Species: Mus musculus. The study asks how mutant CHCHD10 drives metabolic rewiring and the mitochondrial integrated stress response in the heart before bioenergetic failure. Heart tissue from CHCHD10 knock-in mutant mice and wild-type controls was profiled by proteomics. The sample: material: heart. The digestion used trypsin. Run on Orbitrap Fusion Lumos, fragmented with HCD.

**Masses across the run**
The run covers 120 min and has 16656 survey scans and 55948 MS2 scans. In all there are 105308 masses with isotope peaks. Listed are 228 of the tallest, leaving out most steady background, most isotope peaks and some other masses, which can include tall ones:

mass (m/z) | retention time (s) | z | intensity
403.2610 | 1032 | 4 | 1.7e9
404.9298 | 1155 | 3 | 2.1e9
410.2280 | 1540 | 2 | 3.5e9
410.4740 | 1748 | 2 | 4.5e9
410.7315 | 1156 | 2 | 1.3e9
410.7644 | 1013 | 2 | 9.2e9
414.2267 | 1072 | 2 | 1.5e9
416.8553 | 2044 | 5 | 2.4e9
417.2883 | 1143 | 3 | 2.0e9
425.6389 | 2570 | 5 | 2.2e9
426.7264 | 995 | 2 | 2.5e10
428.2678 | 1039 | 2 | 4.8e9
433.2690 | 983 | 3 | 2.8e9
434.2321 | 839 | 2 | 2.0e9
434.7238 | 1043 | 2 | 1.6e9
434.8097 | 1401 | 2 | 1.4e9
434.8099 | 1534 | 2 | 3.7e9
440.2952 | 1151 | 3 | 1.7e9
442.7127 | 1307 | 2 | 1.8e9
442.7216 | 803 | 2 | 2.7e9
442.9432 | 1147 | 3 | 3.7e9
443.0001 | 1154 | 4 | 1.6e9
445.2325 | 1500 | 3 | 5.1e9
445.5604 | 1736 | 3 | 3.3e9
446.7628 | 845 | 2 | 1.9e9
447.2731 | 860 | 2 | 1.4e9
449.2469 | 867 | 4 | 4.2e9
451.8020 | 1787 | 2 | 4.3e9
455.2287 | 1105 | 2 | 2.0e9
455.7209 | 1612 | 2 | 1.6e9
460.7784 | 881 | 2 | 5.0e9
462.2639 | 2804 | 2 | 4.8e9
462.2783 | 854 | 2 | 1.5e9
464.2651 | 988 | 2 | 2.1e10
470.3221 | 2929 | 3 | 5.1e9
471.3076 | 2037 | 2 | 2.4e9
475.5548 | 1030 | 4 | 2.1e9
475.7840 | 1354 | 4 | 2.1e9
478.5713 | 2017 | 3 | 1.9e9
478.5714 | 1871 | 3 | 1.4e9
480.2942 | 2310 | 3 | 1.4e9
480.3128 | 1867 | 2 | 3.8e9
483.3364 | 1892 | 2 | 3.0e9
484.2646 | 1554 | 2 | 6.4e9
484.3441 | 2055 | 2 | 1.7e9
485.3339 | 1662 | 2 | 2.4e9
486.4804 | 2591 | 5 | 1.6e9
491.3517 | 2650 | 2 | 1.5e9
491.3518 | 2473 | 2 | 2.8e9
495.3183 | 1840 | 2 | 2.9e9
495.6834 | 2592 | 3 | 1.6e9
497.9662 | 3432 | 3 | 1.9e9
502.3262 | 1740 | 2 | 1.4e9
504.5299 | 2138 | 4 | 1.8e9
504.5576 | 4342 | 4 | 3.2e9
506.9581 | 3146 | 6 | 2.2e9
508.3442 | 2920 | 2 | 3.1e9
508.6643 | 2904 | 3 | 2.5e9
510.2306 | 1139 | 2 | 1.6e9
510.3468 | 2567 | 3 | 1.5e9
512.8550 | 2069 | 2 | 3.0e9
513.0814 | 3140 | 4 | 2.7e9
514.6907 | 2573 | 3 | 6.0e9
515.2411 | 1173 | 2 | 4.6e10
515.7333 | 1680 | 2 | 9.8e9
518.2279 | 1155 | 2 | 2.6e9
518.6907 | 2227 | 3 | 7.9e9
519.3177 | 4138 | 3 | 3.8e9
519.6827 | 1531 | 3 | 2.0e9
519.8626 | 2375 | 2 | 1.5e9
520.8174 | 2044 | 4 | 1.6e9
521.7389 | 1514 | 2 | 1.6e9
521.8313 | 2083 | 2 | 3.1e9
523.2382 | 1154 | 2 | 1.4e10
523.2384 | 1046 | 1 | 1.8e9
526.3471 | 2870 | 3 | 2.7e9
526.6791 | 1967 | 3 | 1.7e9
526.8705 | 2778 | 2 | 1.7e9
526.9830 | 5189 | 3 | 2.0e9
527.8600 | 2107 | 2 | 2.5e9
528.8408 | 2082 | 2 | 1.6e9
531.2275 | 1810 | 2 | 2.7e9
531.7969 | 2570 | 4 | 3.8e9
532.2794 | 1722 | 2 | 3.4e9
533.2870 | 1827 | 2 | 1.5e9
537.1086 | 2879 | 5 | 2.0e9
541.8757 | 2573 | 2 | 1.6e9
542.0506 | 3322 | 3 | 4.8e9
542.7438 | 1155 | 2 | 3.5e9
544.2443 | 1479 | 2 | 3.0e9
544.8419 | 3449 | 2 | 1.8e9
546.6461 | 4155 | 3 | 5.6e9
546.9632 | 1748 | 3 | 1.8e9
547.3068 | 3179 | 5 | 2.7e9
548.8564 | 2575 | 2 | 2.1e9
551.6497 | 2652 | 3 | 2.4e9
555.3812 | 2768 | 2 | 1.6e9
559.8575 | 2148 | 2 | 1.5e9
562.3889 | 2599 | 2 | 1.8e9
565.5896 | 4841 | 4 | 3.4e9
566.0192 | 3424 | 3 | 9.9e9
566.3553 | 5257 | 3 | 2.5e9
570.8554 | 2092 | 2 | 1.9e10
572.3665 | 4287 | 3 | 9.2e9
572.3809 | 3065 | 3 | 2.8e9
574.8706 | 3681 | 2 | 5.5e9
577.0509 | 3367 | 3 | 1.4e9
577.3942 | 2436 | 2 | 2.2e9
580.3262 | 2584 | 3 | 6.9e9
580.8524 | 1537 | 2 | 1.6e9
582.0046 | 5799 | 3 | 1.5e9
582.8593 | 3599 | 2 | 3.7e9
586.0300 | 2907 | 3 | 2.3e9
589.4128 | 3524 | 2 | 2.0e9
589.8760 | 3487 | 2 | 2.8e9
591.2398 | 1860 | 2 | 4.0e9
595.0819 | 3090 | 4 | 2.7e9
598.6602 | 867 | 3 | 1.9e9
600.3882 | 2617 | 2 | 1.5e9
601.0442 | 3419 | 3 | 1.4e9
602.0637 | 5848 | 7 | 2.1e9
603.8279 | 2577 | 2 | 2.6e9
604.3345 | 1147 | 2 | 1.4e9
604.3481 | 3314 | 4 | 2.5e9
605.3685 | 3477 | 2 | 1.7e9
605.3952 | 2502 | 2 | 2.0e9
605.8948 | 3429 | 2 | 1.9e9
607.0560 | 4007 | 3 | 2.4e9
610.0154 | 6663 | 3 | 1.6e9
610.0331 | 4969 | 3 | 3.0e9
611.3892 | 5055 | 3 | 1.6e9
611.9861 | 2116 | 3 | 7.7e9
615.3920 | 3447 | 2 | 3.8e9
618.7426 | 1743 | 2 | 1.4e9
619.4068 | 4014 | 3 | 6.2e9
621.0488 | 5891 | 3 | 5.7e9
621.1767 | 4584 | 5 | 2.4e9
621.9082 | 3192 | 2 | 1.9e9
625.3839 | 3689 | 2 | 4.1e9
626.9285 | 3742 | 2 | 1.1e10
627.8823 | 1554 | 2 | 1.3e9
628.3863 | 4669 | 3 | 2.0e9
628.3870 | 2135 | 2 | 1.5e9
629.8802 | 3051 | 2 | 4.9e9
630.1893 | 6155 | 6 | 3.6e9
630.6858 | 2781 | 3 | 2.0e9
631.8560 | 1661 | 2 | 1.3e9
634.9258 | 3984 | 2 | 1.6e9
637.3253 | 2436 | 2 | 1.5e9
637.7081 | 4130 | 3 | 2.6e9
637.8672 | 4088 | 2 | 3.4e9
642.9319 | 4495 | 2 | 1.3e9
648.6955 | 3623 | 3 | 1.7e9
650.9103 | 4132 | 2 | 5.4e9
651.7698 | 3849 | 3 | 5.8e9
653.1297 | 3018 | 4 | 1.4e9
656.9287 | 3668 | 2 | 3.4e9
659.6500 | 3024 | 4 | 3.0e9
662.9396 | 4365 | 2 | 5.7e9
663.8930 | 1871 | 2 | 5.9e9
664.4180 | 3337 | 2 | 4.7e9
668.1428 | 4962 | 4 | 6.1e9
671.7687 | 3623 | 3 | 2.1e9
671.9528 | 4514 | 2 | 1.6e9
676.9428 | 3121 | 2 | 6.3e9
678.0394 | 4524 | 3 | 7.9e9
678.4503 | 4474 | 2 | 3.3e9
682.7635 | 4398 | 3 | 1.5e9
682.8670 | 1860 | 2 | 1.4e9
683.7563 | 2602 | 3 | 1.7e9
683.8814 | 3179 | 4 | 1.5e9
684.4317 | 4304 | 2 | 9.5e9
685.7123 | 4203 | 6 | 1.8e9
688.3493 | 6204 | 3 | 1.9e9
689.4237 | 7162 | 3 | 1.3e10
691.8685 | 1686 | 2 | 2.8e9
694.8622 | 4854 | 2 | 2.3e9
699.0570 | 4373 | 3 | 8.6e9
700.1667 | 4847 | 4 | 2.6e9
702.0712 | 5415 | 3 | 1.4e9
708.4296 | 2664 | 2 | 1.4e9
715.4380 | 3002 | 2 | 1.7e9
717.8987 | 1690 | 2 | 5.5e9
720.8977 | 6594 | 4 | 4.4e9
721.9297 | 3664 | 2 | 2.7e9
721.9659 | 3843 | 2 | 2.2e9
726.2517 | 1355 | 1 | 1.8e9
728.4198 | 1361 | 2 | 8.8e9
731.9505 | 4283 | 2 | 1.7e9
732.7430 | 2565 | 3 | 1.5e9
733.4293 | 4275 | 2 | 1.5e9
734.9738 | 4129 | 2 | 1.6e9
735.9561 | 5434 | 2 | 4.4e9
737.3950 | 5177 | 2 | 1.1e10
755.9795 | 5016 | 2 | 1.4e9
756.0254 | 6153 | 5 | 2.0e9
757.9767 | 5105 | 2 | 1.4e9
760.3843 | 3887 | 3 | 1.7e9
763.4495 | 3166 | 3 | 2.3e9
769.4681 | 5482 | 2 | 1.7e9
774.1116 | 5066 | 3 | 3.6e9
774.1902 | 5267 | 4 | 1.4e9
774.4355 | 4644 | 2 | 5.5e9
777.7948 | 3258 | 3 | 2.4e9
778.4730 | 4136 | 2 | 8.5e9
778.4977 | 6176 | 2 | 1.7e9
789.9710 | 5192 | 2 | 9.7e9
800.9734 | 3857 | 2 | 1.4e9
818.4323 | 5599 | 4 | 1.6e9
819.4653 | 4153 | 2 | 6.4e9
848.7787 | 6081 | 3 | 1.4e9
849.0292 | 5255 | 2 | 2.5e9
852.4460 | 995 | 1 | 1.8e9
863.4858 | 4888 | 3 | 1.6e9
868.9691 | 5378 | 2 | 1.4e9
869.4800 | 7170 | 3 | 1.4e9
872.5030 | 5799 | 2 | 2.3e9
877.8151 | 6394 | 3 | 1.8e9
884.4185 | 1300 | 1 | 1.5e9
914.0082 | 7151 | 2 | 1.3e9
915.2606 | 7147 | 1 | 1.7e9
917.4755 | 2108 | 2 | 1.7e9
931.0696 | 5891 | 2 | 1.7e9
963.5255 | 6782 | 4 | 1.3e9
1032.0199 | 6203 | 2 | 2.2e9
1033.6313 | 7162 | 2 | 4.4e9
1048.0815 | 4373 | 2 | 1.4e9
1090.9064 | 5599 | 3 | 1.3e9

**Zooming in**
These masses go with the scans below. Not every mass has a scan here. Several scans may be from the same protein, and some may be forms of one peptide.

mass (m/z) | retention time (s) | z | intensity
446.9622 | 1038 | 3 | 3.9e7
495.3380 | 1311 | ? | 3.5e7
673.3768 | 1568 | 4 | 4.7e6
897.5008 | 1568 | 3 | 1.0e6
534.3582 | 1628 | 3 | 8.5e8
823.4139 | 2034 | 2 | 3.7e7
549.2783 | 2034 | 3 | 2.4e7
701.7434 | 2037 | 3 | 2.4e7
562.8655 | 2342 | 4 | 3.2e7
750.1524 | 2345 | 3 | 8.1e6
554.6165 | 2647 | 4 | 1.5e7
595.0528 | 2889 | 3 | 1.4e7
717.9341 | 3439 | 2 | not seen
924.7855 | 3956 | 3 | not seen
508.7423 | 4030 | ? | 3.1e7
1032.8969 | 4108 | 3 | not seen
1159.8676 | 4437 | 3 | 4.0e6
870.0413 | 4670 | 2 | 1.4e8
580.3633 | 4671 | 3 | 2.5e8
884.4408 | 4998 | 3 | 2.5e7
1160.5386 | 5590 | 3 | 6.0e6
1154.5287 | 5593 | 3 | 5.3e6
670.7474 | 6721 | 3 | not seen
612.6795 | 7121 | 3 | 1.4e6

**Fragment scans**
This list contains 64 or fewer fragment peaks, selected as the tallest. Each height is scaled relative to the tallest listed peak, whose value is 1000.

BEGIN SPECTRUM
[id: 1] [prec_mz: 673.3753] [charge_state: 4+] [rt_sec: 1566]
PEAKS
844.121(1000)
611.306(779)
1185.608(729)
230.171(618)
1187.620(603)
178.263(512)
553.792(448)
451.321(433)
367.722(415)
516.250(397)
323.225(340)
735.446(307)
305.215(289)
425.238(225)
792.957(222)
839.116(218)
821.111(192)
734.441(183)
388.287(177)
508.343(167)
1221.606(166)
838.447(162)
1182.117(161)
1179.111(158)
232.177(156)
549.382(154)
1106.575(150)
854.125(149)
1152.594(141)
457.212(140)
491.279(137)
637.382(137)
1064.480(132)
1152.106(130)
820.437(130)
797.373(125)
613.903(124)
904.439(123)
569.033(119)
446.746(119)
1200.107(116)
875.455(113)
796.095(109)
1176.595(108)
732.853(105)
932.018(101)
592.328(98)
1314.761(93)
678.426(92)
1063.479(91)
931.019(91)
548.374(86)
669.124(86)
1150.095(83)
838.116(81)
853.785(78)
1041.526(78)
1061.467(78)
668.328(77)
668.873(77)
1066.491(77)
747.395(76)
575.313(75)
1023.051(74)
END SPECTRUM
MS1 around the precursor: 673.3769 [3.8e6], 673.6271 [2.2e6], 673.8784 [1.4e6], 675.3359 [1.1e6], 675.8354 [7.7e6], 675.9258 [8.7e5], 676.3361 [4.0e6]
Fragment ions: 451.321 y1 +K[TMTpro], 549.382 y4^2 +TIK[TMTpro], 613.903 y5^2 +E, 678.426 y6^2 +E, 735.446 y7^2 +N, 792.957 y8^2 +D, 491.279 b2 +[TMTpro]-GE, 592.328 b3 +T, 446.746 b6^2 +SGR, 1106.575 b8 +VD, 553.792 b8^2, 1221.606 b9 +D, 611.306 b9^2, 668.328 b10^2 +N, 732.853 b11^2 +E, 797.373 b12^2 +E, 904.439 b14^2 +TI, 747.395 b15^3 +K[TMTpro], 875.455 b6-17, 668.873 precursor-18^4, 669.124 precursor-17^4, 305.215 whole tag
Suggested sequence: [TMTpro]-GETSGRVDDNEETIK[TMTpro]K[TMTpro] [99%]
Source protein: Adenylate kinase isoenzyme 1 (Ak1, Q9R0Y5)

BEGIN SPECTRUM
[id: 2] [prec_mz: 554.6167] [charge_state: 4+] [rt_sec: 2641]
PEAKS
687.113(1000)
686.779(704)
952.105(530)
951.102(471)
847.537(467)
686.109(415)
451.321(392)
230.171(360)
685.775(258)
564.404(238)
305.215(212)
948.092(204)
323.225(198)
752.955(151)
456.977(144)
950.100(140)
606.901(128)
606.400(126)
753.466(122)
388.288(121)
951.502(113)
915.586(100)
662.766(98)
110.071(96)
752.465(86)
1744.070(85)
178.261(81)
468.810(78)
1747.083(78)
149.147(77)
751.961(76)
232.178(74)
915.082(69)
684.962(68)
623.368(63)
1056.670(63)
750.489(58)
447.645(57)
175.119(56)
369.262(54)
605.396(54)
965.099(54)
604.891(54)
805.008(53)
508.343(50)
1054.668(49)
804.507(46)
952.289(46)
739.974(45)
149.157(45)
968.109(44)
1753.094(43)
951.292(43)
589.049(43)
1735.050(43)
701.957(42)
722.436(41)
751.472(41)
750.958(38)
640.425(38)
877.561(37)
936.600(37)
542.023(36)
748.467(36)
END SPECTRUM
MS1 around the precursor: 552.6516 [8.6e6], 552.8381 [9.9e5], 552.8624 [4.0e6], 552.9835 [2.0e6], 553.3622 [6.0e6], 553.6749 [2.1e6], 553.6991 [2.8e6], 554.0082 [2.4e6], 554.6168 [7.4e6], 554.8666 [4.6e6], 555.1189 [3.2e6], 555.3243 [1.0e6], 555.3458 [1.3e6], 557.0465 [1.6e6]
Fragment ions: 451.321 y1 +K[TMTpro], 564.404 y2 +L, 750.489 y3 +W, 847.537 y4 +P, 640.425 y5^2 +K[TMTpro], 739.974 y7^2 +AQ, 369.262 b1^2 +[TMTpro]-K[TMTpro], 468.810 b3^2 +AQ, 684.962 b4^2 +K[TMTpro], 456.977 b4^3, 589.049 b7^3 +PWL, 305.215 whole tag
Suggested sequence: [TMTpro]-K[TMTpro]AQK[TMTpro]PWLK[TMTpro] [99%]
Source protein: Protein kinase C and casein kinase II substrate protein 3 (Pacsin3, Q99JB8)

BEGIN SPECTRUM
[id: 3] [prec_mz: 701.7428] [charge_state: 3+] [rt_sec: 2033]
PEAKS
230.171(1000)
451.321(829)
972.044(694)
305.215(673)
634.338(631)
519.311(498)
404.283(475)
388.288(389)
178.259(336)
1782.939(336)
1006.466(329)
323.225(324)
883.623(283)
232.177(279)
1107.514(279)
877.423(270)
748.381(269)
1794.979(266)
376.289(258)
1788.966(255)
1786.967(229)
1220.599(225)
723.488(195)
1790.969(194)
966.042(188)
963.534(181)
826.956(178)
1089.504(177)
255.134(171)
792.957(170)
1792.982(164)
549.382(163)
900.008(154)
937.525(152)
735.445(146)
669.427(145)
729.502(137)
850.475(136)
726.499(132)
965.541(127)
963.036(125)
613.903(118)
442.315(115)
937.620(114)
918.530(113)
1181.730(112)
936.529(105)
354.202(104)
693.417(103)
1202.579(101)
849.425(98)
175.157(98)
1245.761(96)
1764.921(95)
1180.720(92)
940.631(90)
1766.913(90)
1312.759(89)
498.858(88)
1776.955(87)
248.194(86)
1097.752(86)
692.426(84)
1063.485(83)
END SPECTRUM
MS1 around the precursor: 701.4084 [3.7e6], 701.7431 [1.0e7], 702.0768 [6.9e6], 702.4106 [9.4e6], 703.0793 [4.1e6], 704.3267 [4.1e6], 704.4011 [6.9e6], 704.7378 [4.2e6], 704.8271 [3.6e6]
Compared with scan 1, the neutral mass is about 587.27 Da lighter. Shared peaks include that scan's y1, y4^2, y5^2, y7^2 and y8^2. Shifted by that mass: scan 1's b8 to 519.311 (b2 here), b9 to 634.338 (b3 here).
Fragment ions: 451.321 y1 +K[TMTpro], 883.623 y2 +K[TMTpro], 442.315 y2^2, 498.858 y3^2 +I, 1097.752 y4 +T, 549.382 y4^2, 613.903 y5^2 +E, 735.445 y7^2 +NE, 792.957 y8^2 +D, 850.475 y9^2 +D, 404.283 b1 +[TMTpro]-V, 519.311 b2 +D, 634.338 b3 +D, 748.381 b4 +N, 877.423 b5 +E, 1006.466 b6 +E, 1107.514 b7 +T, 1220.599 b8 +I, 826.956 b9^2 +K[TMTpro], 1089.504 b7-18, 1202.579 b8-18, 376.289 a1, 849.425 a5, 305.215 whole tag
Suggested sequence: [TMTpro]-VDDNEETIK[TMTpro]K[TMTpro] [99%]
Source protein: Adenylate kinase isoenzyme 1 (Ak1, Q9R0Y5)

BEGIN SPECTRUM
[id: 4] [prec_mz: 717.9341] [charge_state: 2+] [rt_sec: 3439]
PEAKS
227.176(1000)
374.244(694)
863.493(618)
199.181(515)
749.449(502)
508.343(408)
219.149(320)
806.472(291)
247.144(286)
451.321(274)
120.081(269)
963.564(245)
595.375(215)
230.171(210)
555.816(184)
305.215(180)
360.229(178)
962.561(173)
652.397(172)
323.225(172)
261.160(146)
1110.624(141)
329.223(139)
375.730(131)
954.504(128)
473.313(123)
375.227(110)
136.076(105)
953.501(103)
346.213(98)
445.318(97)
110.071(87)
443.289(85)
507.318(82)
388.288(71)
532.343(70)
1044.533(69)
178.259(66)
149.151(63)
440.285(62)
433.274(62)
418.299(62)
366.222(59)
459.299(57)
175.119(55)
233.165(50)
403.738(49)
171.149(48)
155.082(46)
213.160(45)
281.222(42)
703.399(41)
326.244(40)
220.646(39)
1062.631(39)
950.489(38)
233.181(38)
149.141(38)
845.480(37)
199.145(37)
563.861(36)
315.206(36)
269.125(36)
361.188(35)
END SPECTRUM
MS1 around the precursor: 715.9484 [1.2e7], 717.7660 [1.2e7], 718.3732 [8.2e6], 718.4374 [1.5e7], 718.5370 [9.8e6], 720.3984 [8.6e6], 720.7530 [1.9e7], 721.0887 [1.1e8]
Fragment ions: 451.321 y1 +K[TMTpro], 508.343 y2 +G, 595.375 y3 +S, 652.397 y4 +G, 749.449 y5 +P, 806.472 y6 +G, 403.738 y6^2, 863.493 y7 +G, 962.561 y8 +V, 227.176 b2 +II, 374.244 b3 +F, 473.313 b4 +V, 845.480 y7-18, 199.181 a2, 445.318 a4, 155.082 int. GP, 171.149 int. VV-28, 199.145 int. VV, 219.149 int. FV-28, 233.165 int. IF-28, 247.144 int. FV, 261.160 int. IF, 269.125 int. GGPG, 346.213 int. FVV, 360.229 int. IFV, 459.299 int. IFVV, 120.081 Imm-F, 305.215 whole tag
Suggested sequence: IIFVVGGPGSGK[TMTpro] [99%]
Source protein: Adenylate kinase isoenzyme 1 (Ak1, Q9R0Y5)

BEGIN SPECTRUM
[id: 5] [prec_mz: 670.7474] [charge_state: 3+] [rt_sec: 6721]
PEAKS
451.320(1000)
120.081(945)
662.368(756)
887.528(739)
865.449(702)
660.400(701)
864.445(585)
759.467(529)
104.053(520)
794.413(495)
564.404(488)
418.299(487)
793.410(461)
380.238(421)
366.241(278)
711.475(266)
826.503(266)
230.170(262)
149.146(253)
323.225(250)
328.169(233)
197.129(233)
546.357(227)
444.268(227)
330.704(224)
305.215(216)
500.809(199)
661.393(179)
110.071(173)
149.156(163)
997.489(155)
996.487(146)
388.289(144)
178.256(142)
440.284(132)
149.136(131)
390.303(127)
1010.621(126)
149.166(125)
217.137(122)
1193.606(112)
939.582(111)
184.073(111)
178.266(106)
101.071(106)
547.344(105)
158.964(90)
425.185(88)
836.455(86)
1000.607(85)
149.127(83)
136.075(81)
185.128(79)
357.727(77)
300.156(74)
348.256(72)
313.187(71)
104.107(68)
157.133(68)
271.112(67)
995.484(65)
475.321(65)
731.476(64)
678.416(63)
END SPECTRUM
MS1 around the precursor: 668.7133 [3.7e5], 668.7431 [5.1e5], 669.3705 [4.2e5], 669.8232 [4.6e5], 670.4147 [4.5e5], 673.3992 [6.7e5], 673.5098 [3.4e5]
Fragment ions: 451.320 y1 +K[TMTpro], 564.404 y2 +L, 711.475 y3 +F, 826.503 y4 +D, 939.582 y5 +L, 1010.621 y6 +A, 418.299 b1 +[TMTpro]-L, 546.357 b2 +Q, 660.400 b3 +N, 759.467 b4 +V, 887.528 b5 +Q, 1000.607 b6 +I, 390.303 a1, 731.476 a4, 300.156 int. ALD, 313.187 int. QIA, 101.071 Imm-Q, 120.081 Imm-F, 305.215 whole tag
Suggested sequence: [TMTpro]-LQNVQIALDFLK[TMTpro] [99%]
Source protein: Microtubule-actin cross-linking factor 1, isoforms 1/2/3/4 (Macf1, Q9QXZ0)

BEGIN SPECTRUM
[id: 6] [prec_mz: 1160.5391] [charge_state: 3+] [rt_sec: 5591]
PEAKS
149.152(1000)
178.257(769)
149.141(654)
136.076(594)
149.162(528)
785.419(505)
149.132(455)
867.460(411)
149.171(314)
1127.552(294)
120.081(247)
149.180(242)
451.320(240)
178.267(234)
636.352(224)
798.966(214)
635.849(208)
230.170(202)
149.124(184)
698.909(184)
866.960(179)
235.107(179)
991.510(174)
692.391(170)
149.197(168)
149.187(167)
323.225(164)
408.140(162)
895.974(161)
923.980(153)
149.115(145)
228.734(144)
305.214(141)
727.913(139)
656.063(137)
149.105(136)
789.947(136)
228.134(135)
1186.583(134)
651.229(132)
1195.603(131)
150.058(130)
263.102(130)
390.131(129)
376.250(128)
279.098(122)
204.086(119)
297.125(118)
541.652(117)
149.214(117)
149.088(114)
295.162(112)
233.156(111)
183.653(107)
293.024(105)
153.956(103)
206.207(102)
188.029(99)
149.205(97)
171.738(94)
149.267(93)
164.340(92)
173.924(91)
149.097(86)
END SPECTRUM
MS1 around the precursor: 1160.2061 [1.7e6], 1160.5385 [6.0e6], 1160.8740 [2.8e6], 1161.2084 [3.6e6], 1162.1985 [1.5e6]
Fragment ions: 376.250 b1 +[TMTpro]-A, 635.849 b6^2, 692.391 b7^2 +L, 727.913 b8^2 +A, 785.419 b9^2 +D, 866.960 b10^2 +Y, 923.980 b12^2 +GG, 120.081 Imm-F, 136.076 Imm-Y, 305.214 whole tag, 636.352 b6^2+i, 867.460 b10^2+i
Suggested sequence: [TMTpro]-ATMK[TMTpro]DDLADYGGYEGGYVQDYEDFM[Oxidation] selected as M+2 [50%]
Source protein: Eukaryotic translation initiation factor 3 subunit J-A (Eif3j1, Q3UGC7) (or a close relative), if the peptide is right

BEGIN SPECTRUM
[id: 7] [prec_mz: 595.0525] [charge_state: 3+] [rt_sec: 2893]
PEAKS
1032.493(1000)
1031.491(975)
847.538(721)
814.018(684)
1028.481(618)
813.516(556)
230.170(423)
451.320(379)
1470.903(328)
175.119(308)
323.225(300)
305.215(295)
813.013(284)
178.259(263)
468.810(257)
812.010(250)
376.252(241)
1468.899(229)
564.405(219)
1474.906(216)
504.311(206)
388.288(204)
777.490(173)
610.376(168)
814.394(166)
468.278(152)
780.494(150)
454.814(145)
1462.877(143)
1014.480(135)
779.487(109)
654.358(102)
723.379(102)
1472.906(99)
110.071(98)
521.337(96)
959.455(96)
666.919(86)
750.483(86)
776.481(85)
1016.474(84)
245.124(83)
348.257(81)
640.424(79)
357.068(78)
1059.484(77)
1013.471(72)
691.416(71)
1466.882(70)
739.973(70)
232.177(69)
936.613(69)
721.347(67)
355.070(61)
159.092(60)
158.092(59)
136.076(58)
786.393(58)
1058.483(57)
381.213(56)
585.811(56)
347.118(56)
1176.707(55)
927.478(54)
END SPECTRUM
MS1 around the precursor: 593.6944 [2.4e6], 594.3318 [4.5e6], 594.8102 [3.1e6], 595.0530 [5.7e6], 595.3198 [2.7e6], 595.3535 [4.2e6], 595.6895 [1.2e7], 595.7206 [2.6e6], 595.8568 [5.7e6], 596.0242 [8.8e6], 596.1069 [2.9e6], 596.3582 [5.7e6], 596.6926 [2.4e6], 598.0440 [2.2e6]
Compared with scan 2, this peptide measures about 432.30 Da lighter. Shared peaks include scan 2's y1, y2, y3, y4 and y5^2. Shifted by that mass, divided by the ion's charge: scan 2's b4^2 to 468.810 (b3^2 here).
Fragment ions: 451.320 y1 +K[TMTpro], 564.405 y2 +L, 750.483 y3 +W, 847.538 y4 +P, 640.424 y5^2 +K[TMTpro], 376.252 b1 +[TMTpro]-A, 504.311 b2 +Q, 936.613 b3 +K[TMTpro], 468.810 b3^2, 610.376 b5^2 +PW, 666.919 b6^2 +L, 348.257 a1, 159.092 Imm-W, 305.215 whole tag
Suggested sequence: [TMTpro]-AQK[TMTpro]PWLK[TMTpro] [99%]
Source protein: Protein kinase C and casein kinase II substrate protein 3 (Pacsin3, Q99JB8)

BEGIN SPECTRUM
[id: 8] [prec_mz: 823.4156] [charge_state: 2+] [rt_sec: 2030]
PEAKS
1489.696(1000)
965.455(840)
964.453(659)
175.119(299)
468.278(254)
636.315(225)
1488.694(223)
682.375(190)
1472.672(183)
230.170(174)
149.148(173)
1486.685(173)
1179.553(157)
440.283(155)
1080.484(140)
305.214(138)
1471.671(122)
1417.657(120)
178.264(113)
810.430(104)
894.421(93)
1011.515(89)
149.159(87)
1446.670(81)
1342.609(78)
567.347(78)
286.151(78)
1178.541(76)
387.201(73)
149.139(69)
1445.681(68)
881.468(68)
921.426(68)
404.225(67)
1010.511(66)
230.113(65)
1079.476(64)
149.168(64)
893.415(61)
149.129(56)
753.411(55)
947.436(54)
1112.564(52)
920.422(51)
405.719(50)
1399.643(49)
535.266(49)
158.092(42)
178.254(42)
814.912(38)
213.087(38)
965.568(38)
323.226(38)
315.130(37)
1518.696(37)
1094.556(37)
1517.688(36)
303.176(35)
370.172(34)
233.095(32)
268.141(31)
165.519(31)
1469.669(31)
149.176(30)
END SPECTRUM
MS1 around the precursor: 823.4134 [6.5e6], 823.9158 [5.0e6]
Fragment ions: 175.119 y1 +R, 303.176 y2 +Q, 404.225 y3 +T, 535.266 y4 +M, 636.315 y5 +T, 893.415 y8 +GAE, 964.453 y9 +A, 1079.476 y10 +D, 1178.541 y11 +V, 468.278 b1 +[TMTpro]-Y, 567.347 b2 +V, 682.375 b3 +D, 753.411 b4 +A, 810.430 b5 +G, 881.468 b6 +A, 1010.511 b7 +E, 158.092 y1-17, 286.151 y2-17, 387.201 y3-17, 440.283 a1, 315.130 int. DAGA, 305.214 whole tag
Suggested sequence: [TMTpro]-YVDAGAETMTQR [99%]
Source protein: Adenylate kinase isoenzyme 1 (Ak1, Q9R0Y5)

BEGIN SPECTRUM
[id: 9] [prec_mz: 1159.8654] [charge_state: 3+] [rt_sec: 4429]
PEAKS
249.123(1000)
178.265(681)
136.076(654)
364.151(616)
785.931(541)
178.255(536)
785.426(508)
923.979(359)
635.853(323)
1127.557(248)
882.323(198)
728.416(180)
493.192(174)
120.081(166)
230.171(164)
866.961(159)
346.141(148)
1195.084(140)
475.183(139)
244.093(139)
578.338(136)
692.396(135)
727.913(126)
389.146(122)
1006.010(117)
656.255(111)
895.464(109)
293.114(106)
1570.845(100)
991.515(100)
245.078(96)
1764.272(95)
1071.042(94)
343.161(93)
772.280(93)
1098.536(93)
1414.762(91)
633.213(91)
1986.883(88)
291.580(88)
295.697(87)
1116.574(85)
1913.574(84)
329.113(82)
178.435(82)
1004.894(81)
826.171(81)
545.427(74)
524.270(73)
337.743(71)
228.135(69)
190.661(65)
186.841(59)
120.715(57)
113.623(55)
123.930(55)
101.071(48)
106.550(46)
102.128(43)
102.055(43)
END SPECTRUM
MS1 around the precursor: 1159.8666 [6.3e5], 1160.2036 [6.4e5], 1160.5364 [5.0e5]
Fragment ions: 578.338 b5^2, 635.853 b6^2 +D, 692.396 b7^2 +L, 727.913 b8^2 +A, 785.426 b9^2 +D, 866.961 b10^2 +Y, 895.464 b11^2 +G, 923.979 b12^2 +G, 1098.536 b15^2 +YEG, 249.123 y2-64, 364.151 y3-64, 493.192 y4-64, 656.255 y5-64, 244.093 int. EGG, 343.161 int. VQD, 101.071 Imm-Q, 102.055 Imm-E, 120.081 Imm-F, 136.076 Imm-Y, 728.416 b8^2+i, 785.931 b9^2+i
Suggested sequence: [TMTpro]-ATMK[TMTpro]DDLADYGGYEGGYVQDYEDFM[Oxidation] [90%]
Source protein: Eukaryotic translation initiation factor 3 subunit J-A (Eif3j1, Q3UGC7) (or a close relative)

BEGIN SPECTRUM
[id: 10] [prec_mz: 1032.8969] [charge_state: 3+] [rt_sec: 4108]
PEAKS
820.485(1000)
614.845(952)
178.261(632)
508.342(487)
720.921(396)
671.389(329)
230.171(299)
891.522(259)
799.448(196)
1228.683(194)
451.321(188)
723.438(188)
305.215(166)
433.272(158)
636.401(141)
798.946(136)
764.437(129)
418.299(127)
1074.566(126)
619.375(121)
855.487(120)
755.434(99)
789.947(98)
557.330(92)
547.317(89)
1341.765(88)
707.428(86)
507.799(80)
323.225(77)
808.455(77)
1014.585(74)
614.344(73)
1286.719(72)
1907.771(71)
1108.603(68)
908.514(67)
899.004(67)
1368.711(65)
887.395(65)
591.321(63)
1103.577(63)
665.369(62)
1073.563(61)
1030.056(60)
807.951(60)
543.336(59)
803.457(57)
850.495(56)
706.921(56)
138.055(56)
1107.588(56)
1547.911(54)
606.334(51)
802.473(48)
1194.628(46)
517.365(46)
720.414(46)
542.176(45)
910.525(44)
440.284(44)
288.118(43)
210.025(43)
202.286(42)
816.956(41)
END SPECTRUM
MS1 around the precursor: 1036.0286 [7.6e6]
Fragment ions: 451.321 y1 +K[TMTpro], 508.342 y2 +G, 636.401 y3 +Q, 723.438 y4 +S, 820.485 y5 +P, 891.522 y6 +A, 1107.588 y8 +SE, 1194.628 y9 +S, 1368.711 y11 +SS, 808.455 b9^2, 908.514 b11^2 +LS, 1103.577 b15^2, 619.375 y3-17, 802.473 y5-18, 803.457 y5-17, 799.448 b9-18^2, 1030.056 b14-18^2, 288.118 int. SEA, 305.215 whole tag
Suggested sequence: [TMTpro]-K[TMTpro]N[Deamidated]YVDLVSSLSSSSEAPSQGK[TMTpro] [85%]
Source protein: Enoyl-CoA delta isomerase 3, peroxisomal (Eci3, Q78JN3)

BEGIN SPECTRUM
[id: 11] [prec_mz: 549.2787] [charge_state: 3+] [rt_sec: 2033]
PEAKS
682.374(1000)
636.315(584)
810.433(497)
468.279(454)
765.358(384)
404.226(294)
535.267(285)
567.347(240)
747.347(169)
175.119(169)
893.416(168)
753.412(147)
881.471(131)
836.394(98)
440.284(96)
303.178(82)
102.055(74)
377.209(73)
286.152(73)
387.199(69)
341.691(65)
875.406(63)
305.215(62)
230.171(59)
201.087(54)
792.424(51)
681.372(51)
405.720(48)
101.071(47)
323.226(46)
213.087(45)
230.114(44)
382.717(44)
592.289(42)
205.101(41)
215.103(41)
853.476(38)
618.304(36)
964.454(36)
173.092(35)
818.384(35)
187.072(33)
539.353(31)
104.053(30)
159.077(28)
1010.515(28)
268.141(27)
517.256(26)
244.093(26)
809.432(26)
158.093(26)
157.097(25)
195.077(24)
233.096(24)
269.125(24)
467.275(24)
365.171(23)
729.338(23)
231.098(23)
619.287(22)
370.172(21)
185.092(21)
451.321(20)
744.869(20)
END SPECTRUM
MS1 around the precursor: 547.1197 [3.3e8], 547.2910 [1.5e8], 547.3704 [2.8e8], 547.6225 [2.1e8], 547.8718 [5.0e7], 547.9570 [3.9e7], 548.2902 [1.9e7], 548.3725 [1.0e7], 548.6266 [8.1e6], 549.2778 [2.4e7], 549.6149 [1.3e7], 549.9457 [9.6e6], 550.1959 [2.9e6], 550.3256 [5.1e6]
The same neutral mass as scan 8, at another charge and at about the same time. The peaks in common include that scan's b7, y1, y2, y3, y4, y5, y8 and y9.
Fragment ions: 175.119 y1 +R, 303.178 y2 +Q, 404.226 y3 +T, 535.267 y4 +M, 636.315 y5 +T, 765.358 y6 +E, 836.394 y7 +A, 893.416 y8 +G, 964.454 y9 +A, 468.279 b1 +[TMTpro]-Y, 567.347 b2 +V, 682.374 b3 +D, 753.412 b4 +A, 810.433 b5 +G, 881.471 b6 +A, 1010.515 b7 +E, 158.093 y1-17, 286.152 y2-17, 387.199 y3-17, 517.256 y4-18, 618.304 y5-18, 619.287 y5-17, 747.347 y6-18, 818.384 y7-18, 875.406 y8-18, 792.424 b5-18, 440.284 a1, 539.353 a2, 853.476 a6, 159.077 int. DA-28, 173.092 int. AE-28, 187.072 int. DA, 201.087 int. AE, 205.101 int. TM-28, 213.087 int. ET-18, 215.103 int. VD, 230.114 int. TQ, 231.098 int. ET, 233.096 int. TM, 244.093 int. DAG, 101.071 Imm-Q, 102.055 Imm-E, 104.053 Imm-M, 305.215 whole tag
Suggested sequence: [TMTpro]-YVDAGAETMTQR [99%]
Source protein: Adenylate kinase isoenzyme 1 (Ak1, Q9R0Y5)

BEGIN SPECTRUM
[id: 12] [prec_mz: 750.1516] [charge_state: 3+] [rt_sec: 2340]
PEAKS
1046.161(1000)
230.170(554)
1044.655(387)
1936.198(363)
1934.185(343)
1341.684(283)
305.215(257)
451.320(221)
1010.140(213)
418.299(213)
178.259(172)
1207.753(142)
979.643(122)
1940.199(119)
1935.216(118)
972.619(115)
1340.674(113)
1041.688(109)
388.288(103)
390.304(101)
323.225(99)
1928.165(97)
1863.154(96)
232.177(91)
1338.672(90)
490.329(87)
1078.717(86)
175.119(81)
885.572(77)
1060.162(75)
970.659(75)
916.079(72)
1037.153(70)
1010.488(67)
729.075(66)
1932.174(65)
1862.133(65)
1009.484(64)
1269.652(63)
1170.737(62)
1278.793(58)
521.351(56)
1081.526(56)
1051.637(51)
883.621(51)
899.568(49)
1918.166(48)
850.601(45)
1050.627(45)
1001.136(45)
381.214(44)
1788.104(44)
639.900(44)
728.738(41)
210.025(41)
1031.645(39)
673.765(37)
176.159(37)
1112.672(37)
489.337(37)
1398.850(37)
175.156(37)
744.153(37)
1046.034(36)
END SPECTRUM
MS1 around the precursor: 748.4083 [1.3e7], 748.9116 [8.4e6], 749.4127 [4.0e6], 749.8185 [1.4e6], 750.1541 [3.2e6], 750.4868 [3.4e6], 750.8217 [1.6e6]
Fragment ions: 451.320 y1 +K[TMTpro], 883.621 y2 +K[TMTpro], 970.659 y3 +S, 1041.688 y4 +A, 521.351 y4^2, 1170.737 y5 +E, 1398.850 y7 +EV, 916.079 y8^2 +K[TMTpro], 418.299 b1 +[TMTpro]-L, 850.601 b2 +K[TMTpro], 979.643 b3 +E, 490.329 b3^2, 1078.717 b4 +V, 1207.753 b5 +E, 1278.793 b6 +A, 639.900 b6^2, 899.568 b8^2 +SK[TMTpro], 390.304 a1, 744.153 precursor-18^3, 305.215 whole tag
Suggested sequence: [TMTpro]-LK[TMTpro]EVEASK[TMTpro]K[TMTpro] [99%]
Source protein: Protein kinase C and casein kinase II substrate protein 3 (Pacsin3, Q99JB8)

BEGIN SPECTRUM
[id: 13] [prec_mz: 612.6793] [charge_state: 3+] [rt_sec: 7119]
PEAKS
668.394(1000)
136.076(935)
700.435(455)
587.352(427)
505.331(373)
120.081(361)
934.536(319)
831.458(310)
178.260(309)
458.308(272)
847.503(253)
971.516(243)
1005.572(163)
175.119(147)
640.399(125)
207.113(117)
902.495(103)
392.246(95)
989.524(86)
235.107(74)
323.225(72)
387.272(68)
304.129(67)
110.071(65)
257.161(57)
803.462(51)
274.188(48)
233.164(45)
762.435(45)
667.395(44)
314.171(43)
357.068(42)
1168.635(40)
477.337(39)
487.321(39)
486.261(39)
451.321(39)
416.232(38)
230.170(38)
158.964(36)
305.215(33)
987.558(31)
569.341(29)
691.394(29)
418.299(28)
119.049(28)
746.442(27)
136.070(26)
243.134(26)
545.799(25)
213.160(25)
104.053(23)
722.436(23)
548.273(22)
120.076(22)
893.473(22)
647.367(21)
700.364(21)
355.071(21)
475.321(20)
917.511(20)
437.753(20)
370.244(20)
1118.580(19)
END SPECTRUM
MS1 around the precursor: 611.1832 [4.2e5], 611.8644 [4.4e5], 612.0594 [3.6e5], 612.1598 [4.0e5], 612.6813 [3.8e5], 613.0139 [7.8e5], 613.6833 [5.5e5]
Fragment ions: 175.119 y1 +R, 274.188 y2 +V, 387.272 y3 +L, 458.308 y4 +A, 587.352 y5 +E, 700.435 y6 +L, 847.503 y7 +F, 934.536 y8 +S, 1005.572 y9 +A, 1168.635 y10 +Y, 392.246 b1 +[TMTpro]-S, 505.331 b2 +L, 668.394 b3 +Y, 831.458 b4 +Y, 902.495 b5 +A, 989.524 b6 +S, 257.161 y2-17, 370.244 y3-17, 569.341 y5-18, 917.511 y8-17, 987.558 y9-18, 487.321 b2-18, 971.516 b6-18, 1118.580 b7-18, 477.337 a2, 640.399 a3, 803.462 a4, 207.113 int. YA-28, 213.160 int. LV, 235.107 int. YA, 243.134 int. LE, 314.171 int. LEA, 120.081 Imm-F, 136.076 Imm-Y, 305.215 whole tag
Suggested sequence: [TMTpro]-SLYYASFLEALVR [99%]
Source protein: Eukaryotic translation initiation factor 3 subunit J-A (Eif3j1, Q3UGC7) (or a close relative)

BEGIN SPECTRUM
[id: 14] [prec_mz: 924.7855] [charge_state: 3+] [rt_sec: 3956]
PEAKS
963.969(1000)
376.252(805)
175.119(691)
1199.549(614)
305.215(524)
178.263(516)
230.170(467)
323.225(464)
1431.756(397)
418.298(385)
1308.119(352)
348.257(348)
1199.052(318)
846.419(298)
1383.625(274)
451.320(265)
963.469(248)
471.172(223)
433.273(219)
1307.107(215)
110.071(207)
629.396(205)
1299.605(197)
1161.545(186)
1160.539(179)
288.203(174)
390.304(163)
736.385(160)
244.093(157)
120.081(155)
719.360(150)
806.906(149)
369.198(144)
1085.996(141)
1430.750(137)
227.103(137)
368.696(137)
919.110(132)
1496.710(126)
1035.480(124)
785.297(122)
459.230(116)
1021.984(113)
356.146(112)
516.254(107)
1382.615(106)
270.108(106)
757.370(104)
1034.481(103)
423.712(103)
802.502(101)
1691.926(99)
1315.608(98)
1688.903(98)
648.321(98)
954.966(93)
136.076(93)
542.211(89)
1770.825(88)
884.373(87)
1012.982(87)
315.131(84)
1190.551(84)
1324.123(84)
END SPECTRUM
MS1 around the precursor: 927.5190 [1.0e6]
Fragment ions: 175.119 y1 +R, 736.385 y6, 368.696 y6^2, 963.469 y18^2, 376.252 b1 +[TMTpro]-A, 846.419 b5, 1160.539 b9, 648.321 y5-17, 719.360 y6-17, 1034.481 y8-17, 1382.615 y12-17, 348.257 a1, 244.093 int. DAG, 315.131 int. AGGE, 356.146 int. PEE, 471.172 int. PEED, 542.211 int. PEEDA, 120.081 Imm-F, 136.076 Imm-Y, 305.215 whole tag, 369.198 y6^2+i, 963.969 y18^2+i, 1035.480 y8-17+i, 1161.545 b9+i, 1383.625 y12-17+i
Suggested sequence: [TMTpro]-APEEDAGGEVLGGSFWEAGNYRR selected as M+1 [60%]
Source protein: Protein kinase C and casein kinase II substrate protein 3 (Pacsin3, Q99JB8), if the peptide is right

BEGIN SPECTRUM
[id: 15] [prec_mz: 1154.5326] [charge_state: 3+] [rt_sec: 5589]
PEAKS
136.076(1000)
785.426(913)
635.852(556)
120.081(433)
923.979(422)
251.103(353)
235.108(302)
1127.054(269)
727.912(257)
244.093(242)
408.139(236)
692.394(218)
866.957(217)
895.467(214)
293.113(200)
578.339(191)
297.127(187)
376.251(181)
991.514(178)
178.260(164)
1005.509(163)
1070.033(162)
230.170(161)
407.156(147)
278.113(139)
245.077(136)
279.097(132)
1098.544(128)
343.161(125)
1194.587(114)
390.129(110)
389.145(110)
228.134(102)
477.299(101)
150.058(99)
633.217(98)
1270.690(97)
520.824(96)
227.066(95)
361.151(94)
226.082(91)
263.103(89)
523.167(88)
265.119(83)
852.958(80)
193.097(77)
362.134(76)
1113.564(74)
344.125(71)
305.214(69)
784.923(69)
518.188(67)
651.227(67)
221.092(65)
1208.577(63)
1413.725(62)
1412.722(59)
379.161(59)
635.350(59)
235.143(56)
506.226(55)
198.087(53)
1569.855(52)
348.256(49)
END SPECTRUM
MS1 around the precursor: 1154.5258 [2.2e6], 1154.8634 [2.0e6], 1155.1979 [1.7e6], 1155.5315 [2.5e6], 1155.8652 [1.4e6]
Against scan 9, the neutral mass is about 16.00 Da lighter. Recurring here: scan 9's b6^2, b7^2, b8^2, b9^2, b10^2, b11^2, b12^2 and b15^2.
Fragment ions: 150.058 y1 +M, 297.127 y2 +F, 376.251 b1 +[TMTpro]-A, 477.299 b2 +T, 520.824 b4^2 +MK[TMTpro], 578.339 b5^2 +D, 1270.690 b6 +D, 635.852 b6^2, 692.394 b7^2 +L, 727.912 b8^2 +A, 1569.855 b9 +D, 785.426 b9^2, 866.957 b10^2 +Y, 895.467 b11^2 +G, 923.979 b12^2 +G, 1005.509 b13^2 +Y, 1070.033 b14^2 +E, 1098.544 b15^2 +G, 1127.054 b16^2 +G, 1208.577 b17^2 +Y, 348.256 a1, 193.097 int. YG-28, 221.092 int. YG, 227.066 int. ED-18, 228.134 int. VQ, 235.108 int. DF-28, 244.093 int. QD, 245.077 int. ED, 251.103 int. DY-28, 263.103 int. DF, 265.119 int. YE-28, 278.113 int. YGG, 279.097 int. DY, 293.113 int. YE, 343.161 int. VQD, 390.129 int. DYE-18, 407.156 int. QDY, 408.139 int. DYE, 506.226 int. YVQD, 523.167 int. DYED, 120.081 Imm-F, 136.076 Imm-Y, 305.214 whole tag
Suggested sequence: [TMTpro]-ATMK[TMTpro]DDLADYGGYEGGYVQDYEDFM [99%]
Source protein: Eukaryotic translation initiation factor 3 subunit J-A (Eif3j1, Q3UGC7) (or a close relative)

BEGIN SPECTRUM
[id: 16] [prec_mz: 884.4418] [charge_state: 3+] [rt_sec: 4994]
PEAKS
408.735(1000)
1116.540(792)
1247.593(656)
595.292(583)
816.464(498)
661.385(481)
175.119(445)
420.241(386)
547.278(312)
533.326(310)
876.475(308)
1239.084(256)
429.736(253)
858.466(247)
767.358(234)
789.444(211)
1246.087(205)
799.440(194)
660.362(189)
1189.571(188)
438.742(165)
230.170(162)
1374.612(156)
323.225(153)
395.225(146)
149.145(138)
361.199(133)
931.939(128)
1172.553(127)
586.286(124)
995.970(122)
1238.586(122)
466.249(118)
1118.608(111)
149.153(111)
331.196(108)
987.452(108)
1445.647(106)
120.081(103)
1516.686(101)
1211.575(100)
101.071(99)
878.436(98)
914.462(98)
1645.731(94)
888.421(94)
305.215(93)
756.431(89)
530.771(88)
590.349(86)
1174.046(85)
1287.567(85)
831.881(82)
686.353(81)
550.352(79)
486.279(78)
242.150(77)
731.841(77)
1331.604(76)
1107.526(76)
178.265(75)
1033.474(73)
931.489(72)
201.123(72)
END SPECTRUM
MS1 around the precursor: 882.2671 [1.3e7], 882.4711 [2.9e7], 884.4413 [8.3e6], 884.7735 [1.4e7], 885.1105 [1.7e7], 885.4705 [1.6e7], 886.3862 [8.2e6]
Fragment ions: 175.119 y1 +R, 361.199 y2 +W, 547.278 y3 +W, 816.464 y5 +LR, 408.735 y5^2, 931.489 y6 +D, 466.249 y6^2, 530.771 y7^2 +E, 1189.571 y8 +E, 595.292 y8^2, 731.841 y11^2 +ASD, 767.358 y12^2 +A, 831.881 y13^2 +E, 888.421 y14^2 +I, 931.939 y15^2 +S, 995.970 y16^2 +Q, 1116.540 y18^2 +LQ, 420.241 b1 +[TMTpro]-D, 533.326 b2 +L, 661.385 b3 +Q, 789.444 b4 +Q, 876.475 b5 +S, 1118.608 b7 +IE, 686.353 y4-17, 799.440 y5-17, 914.462 y6-17, 1172.553 y8-17, 586.286 y8-18^2, 1287.567 y9-17, 1374.612 y10-17, 1445.647 y11-17, 1516.686 y12-17, 1645.731 y13-17, 987.452 y16-17^2, 1107.526 y18-18^2, 858.466 b5-18, 878.436 precursor-18^3, 201.123 int. SI, 242.150 int. LQ, 101.071 Imm-Q, 305.215 whole tag
Suggested sequence: [TMTpro]-DLQQSIEAASDEEDLRWWR [99%]
Source protein: Protein kinase C and casein kinase II substrate protein 3 (Pacsin3, Q99JB8)

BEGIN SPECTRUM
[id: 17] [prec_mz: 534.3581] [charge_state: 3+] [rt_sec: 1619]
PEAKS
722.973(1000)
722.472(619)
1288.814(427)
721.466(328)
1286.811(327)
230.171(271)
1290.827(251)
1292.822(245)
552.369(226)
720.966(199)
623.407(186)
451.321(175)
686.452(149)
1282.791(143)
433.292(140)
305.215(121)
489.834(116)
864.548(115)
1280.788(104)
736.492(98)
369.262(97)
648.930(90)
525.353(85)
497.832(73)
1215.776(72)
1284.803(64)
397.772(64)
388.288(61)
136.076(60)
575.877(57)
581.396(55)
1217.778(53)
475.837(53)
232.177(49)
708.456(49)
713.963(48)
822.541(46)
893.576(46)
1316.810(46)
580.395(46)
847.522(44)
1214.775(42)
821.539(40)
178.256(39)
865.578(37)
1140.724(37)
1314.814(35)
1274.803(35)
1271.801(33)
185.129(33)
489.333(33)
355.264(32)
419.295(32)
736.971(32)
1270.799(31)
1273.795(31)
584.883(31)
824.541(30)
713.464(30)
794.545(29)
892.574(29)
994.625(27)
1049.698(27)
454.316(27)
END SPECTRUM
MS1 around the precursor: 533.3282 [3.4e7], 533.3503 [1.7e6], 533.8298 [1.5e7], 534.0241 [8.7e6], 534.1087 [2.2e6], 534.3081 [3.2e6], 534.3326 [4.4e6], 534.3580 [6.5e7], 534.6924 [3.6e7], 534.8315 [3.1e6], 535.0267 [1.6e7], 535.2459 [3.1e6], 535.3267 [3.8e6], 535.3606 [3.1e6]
Fragment ions: 451.321 y1 +K[TMTpro], 552.369 y2 +T, 623.407 y3 +A, 864.548 y6 +GLA, 369.262 b1^2 +[TMTpro]-K[TMTpro], 794.545 b2 +G, 397.772 b2^2, 454.316 b3^2 +L, 489.834 b4^2 +A, 1049.698 b5 +A, 525.353 b5^2, 575.877 b6^2 +T, 847.522 y6-17, 305.215 whole tag
Suggested sequence: [TMTpro]-K[TMTpro]GLAATK[TMTpro] [50%] / [TMTpro]-K[TMTpro]GLATAK[TMTpro] [25%]
Two adjacent residues could be the other way round.

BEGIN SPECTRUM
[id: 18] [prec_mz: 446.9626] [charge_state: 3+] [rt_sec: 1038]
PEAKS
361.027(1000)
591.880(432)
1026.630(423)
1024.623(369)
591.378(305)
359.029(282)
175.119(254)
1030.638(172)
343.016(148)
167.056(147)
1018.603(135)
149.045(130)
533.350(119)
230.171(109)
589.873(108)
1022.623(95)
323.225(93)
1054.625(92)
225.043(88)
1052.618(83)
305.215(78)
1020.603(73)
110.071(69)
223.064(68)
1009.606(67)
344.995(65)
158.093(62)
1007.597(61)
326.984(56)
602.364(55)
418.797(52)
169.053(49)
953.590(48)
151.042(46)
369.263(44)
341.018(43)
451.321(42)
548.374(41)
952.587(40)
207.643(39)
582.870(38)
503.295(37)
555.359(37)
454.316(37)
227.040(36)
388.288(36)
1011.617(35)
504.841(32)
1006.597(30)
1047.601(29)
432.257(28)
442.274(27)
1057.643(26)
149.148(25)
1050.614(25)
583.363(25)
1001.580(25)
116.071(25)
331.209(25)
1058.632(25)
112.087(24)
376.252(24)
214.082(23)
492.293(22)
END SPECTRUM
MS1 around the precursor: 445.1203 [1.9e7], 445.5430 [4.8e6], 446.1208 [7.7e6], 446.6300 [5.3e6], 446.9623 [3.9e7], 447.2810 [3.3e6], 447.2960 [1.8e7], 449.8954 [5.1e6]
Fragment ions: 175.119 y1 +R, 331.209 y3 +GV, 432.257 y4 +T, 503.295 y5 +A, 602.364 y6 +V, 369.263 b1^2 +[TMTpro]-K[TMTpro], 418.797 b2^2 +V, 454.316 b3^2 +A, 504.841 b4^2 +T, 533.350 b5^2 +G, 158.093 y1-17, 112.087 Imm-R-17, 305.215 whole tag
Suggested sequence: [TMTpro]-K[TMTpro]VATGVR [90%]
Source protein: Protein kinase C and casein kinase II substrate protein 3 (Pacsin3, Q99JB8)

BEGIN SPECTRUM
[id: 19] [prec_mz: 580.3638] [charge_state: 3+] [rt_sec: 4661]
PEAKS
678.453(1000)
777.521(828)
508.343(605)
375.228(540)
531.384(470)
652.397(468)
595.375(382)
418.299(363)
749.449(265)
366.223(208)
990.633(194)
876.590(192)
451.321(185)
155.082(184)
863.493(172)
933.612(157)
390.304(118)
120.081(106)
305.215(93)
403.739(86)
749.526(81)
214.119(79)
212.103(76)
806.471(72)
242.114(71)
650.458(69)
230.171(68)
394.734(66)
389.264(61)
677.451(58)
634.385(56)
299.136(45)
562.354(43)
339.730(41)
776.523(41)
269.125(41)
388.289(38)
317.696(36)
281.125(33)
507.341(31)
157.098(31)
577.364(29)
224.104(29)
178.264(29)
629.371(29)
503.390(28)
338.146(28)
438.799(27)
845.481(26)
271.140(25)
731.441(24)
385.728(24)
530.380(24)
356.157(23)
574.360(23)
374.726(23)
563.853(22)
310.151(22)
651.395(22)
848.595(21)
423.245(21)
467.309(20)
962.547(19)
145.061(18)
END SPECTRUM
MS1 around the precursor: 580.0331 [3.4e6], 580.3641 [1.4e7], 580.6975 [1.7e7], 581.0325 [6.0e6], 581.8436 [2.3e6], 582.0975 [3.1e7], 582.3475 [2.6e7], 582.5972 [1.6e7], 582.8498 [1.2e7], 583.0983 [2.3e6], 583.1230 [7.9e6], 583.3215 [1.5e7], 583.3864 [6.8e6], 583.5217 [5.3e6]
Relative to scan 4, this peptide measures about 304.22 Da heavier. The peaks in common include that scan's y1, y2, y3, y4, y5, y6, y6^2 and y7. Moved by the same mass: scan 4's b2 to 531.384, b3 to 678.453, b4 to 777.521.
Fragment ions: 451.321 y1 +K[TMTpro], 508.343 y2 +G, 595.375 y3 +S, 652.397 y4 +G, 749.449 y5 +P, 375.228 y5^2, 806.471 y6 +G, 403.739 y6^2, 863.493 y7 +G, 418.299 b1 +[TMTpro]-I, 531.384 b2 +I, 678.453 b3 +F, 777.521 b4 +V, 876.590 b5 +V, 933.612 b6 +G, 990.633 b7 +G, 577.364 y3-18, 634.385 y4-18, 317.696 y4-18^2, 731.441 y5-18, 366.223 y5-18^2, 394.734 y6-18^2, 845.481 y7-18, 423.245 y7-18^2, 390.304 a1, 503.390 a2, 650.458 a3, 749.526 a4, 848.595 a5, 574.360 precursor-18^3, 145.061 int. GS, 155.082 int. GP, 157.098 int. VG, 212.103 int. GGP, 214.119 int. VGG, 224.104 int. PGS-18, 242.114 int. PGS, 269.125 int. GGPG, 299.136 int. GPGS, 120.081 Imm-F, 305.215 whole tag
Suggested sequence: [TMTpro]-IIFVVGGPGSGK[TMTpro] [99%]
Source protein: Adenylate kinase isoenzyme 1 (Ak1, Q9R0Y5)

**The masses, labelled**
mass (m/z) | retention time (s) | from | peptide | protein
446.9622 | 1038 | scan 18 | [TMTpro]-K[TMTpro]VATGVR | Pacsin3
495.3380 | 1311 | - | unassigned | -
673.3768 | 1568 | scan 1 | [TMTpro]-GETSGRVDDNEETIK[TMTpro]K[TMTpro] | Ak1
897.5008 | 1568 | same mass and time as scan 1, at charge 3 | [TMTpro]-GETSGRVDDNEETIK[TMTpro]K[TMTpro] | Ak1
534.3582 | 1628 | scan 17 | [TMTpro]-K[TMTpro]GLAATK[TMTpro] (only a guess) | -
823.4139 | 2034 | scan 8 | [TMTpro]-YVDAGAETMTQR | Ak1
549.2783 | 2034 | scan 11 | [TMTpro]-YVDAGAETMTQR | Ak1
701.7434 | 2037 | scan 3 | [TMTpro]-VDDNEETIK[TMTpro]K[TMTpro] | Ak1
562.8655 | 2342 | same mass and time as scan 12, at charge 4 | [TMTpro]-LK[TMTpro]EVEASK[TMTpro]K[TMTpro] | Pacsin3
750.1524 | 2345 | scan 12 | [TMTpro]-LK[TMTpro]EVEASK[TMTpro]K[TMTpro] | Pacsin3
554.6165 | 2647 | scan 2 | [TMTpro]-K[TMTpro]AQK[TMTpro]PWLK[TMTpro] | Pacsin3
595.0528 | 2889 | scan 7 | [TMTpro]-AQK[TMTpro]PWLK[TMTpro] | Pacsin3
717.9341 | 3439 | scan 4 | IIFVVGGPGSGK[TMTpro] | Ak1
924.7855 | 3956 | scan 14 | [TMTpro]-APEEDAGGEVLGGSFWEAGNYRR selected as M+1 (uncertain) | Pacsin3, if the peptide is right
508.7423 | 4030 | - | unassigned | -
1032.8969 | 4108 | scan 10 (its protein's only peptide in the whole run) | [TMTpro]-K[TMTpro]N[Deamidated]YVDLVSSLSSSSEAPSQGK[TMTpro] | Eci3 (rests on one peptide)
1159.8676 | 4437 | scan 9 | [TMTpro]-ATMK[TMTpro]DDLADYGGYEGGYVQDYEDFM[Oxidation] | Eif3j1 (or a close relative)
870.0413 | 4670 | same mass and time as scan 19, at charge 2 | [TMTpro]-IIFVVGGPGSGK[TMTpro] | Ak1
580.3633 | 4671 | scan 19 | [TMTpro]-IIFVVGGPGSGK[TMTpro] | Ak1
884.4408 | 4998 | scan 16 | [TMTpro]-DLQQSIEAASDEEDLRWWR | Pacsin3
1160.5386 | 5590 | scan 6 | [TMTpro]-ATMK[TMTpro]DDLADYGGYEGGYVQDYEDFM[Oxidation] selected as M+2 (uncertain) | Eif3j1 (or a close relative), if the peptide is right
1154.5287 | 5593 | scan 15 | [TMTpro]-ATMK[TMTpro]DDLADYGGYEGGYVQDYEDFM | Eif3j1 (or a close relative)
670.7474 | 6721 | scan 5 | [TMTpro]-LQNVQIALDFLK[TMTpro] | Macf1
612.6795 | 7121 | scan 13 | [TMTpro]-SLYYASFLEALVR | Eif3j1 (or a close relative)

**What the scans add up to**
- Scans 1, 3, 4, 8, 11 and 19: 4 peptides of Adenylate kinase isoenzyme 1 (Ak1, Q9R0Y5). These scans cover residues 10-21, 117-128 and 133-148 of its 194 residues.
- Scans 2, 7, 12, 16 and 18: 5 peptides of Protein kinase C and casein kinase II substrate protein 3 (Pacsin3, Q99JB8). These scans cover residues 138-145, 147-155, 267-285 and 361-367 of its 424 residues. Scan 14 may belong here too.
- Scans 9, 13 and 15: 2 peptides of Eukaryotic translation initiation factor 3 subunit J-A (Eif3j1, Q3UGC7). These scans cover residues 176-188 and 237-261 of its 261 residues. Each could also come from a close relative. Scan 6 may belong here too.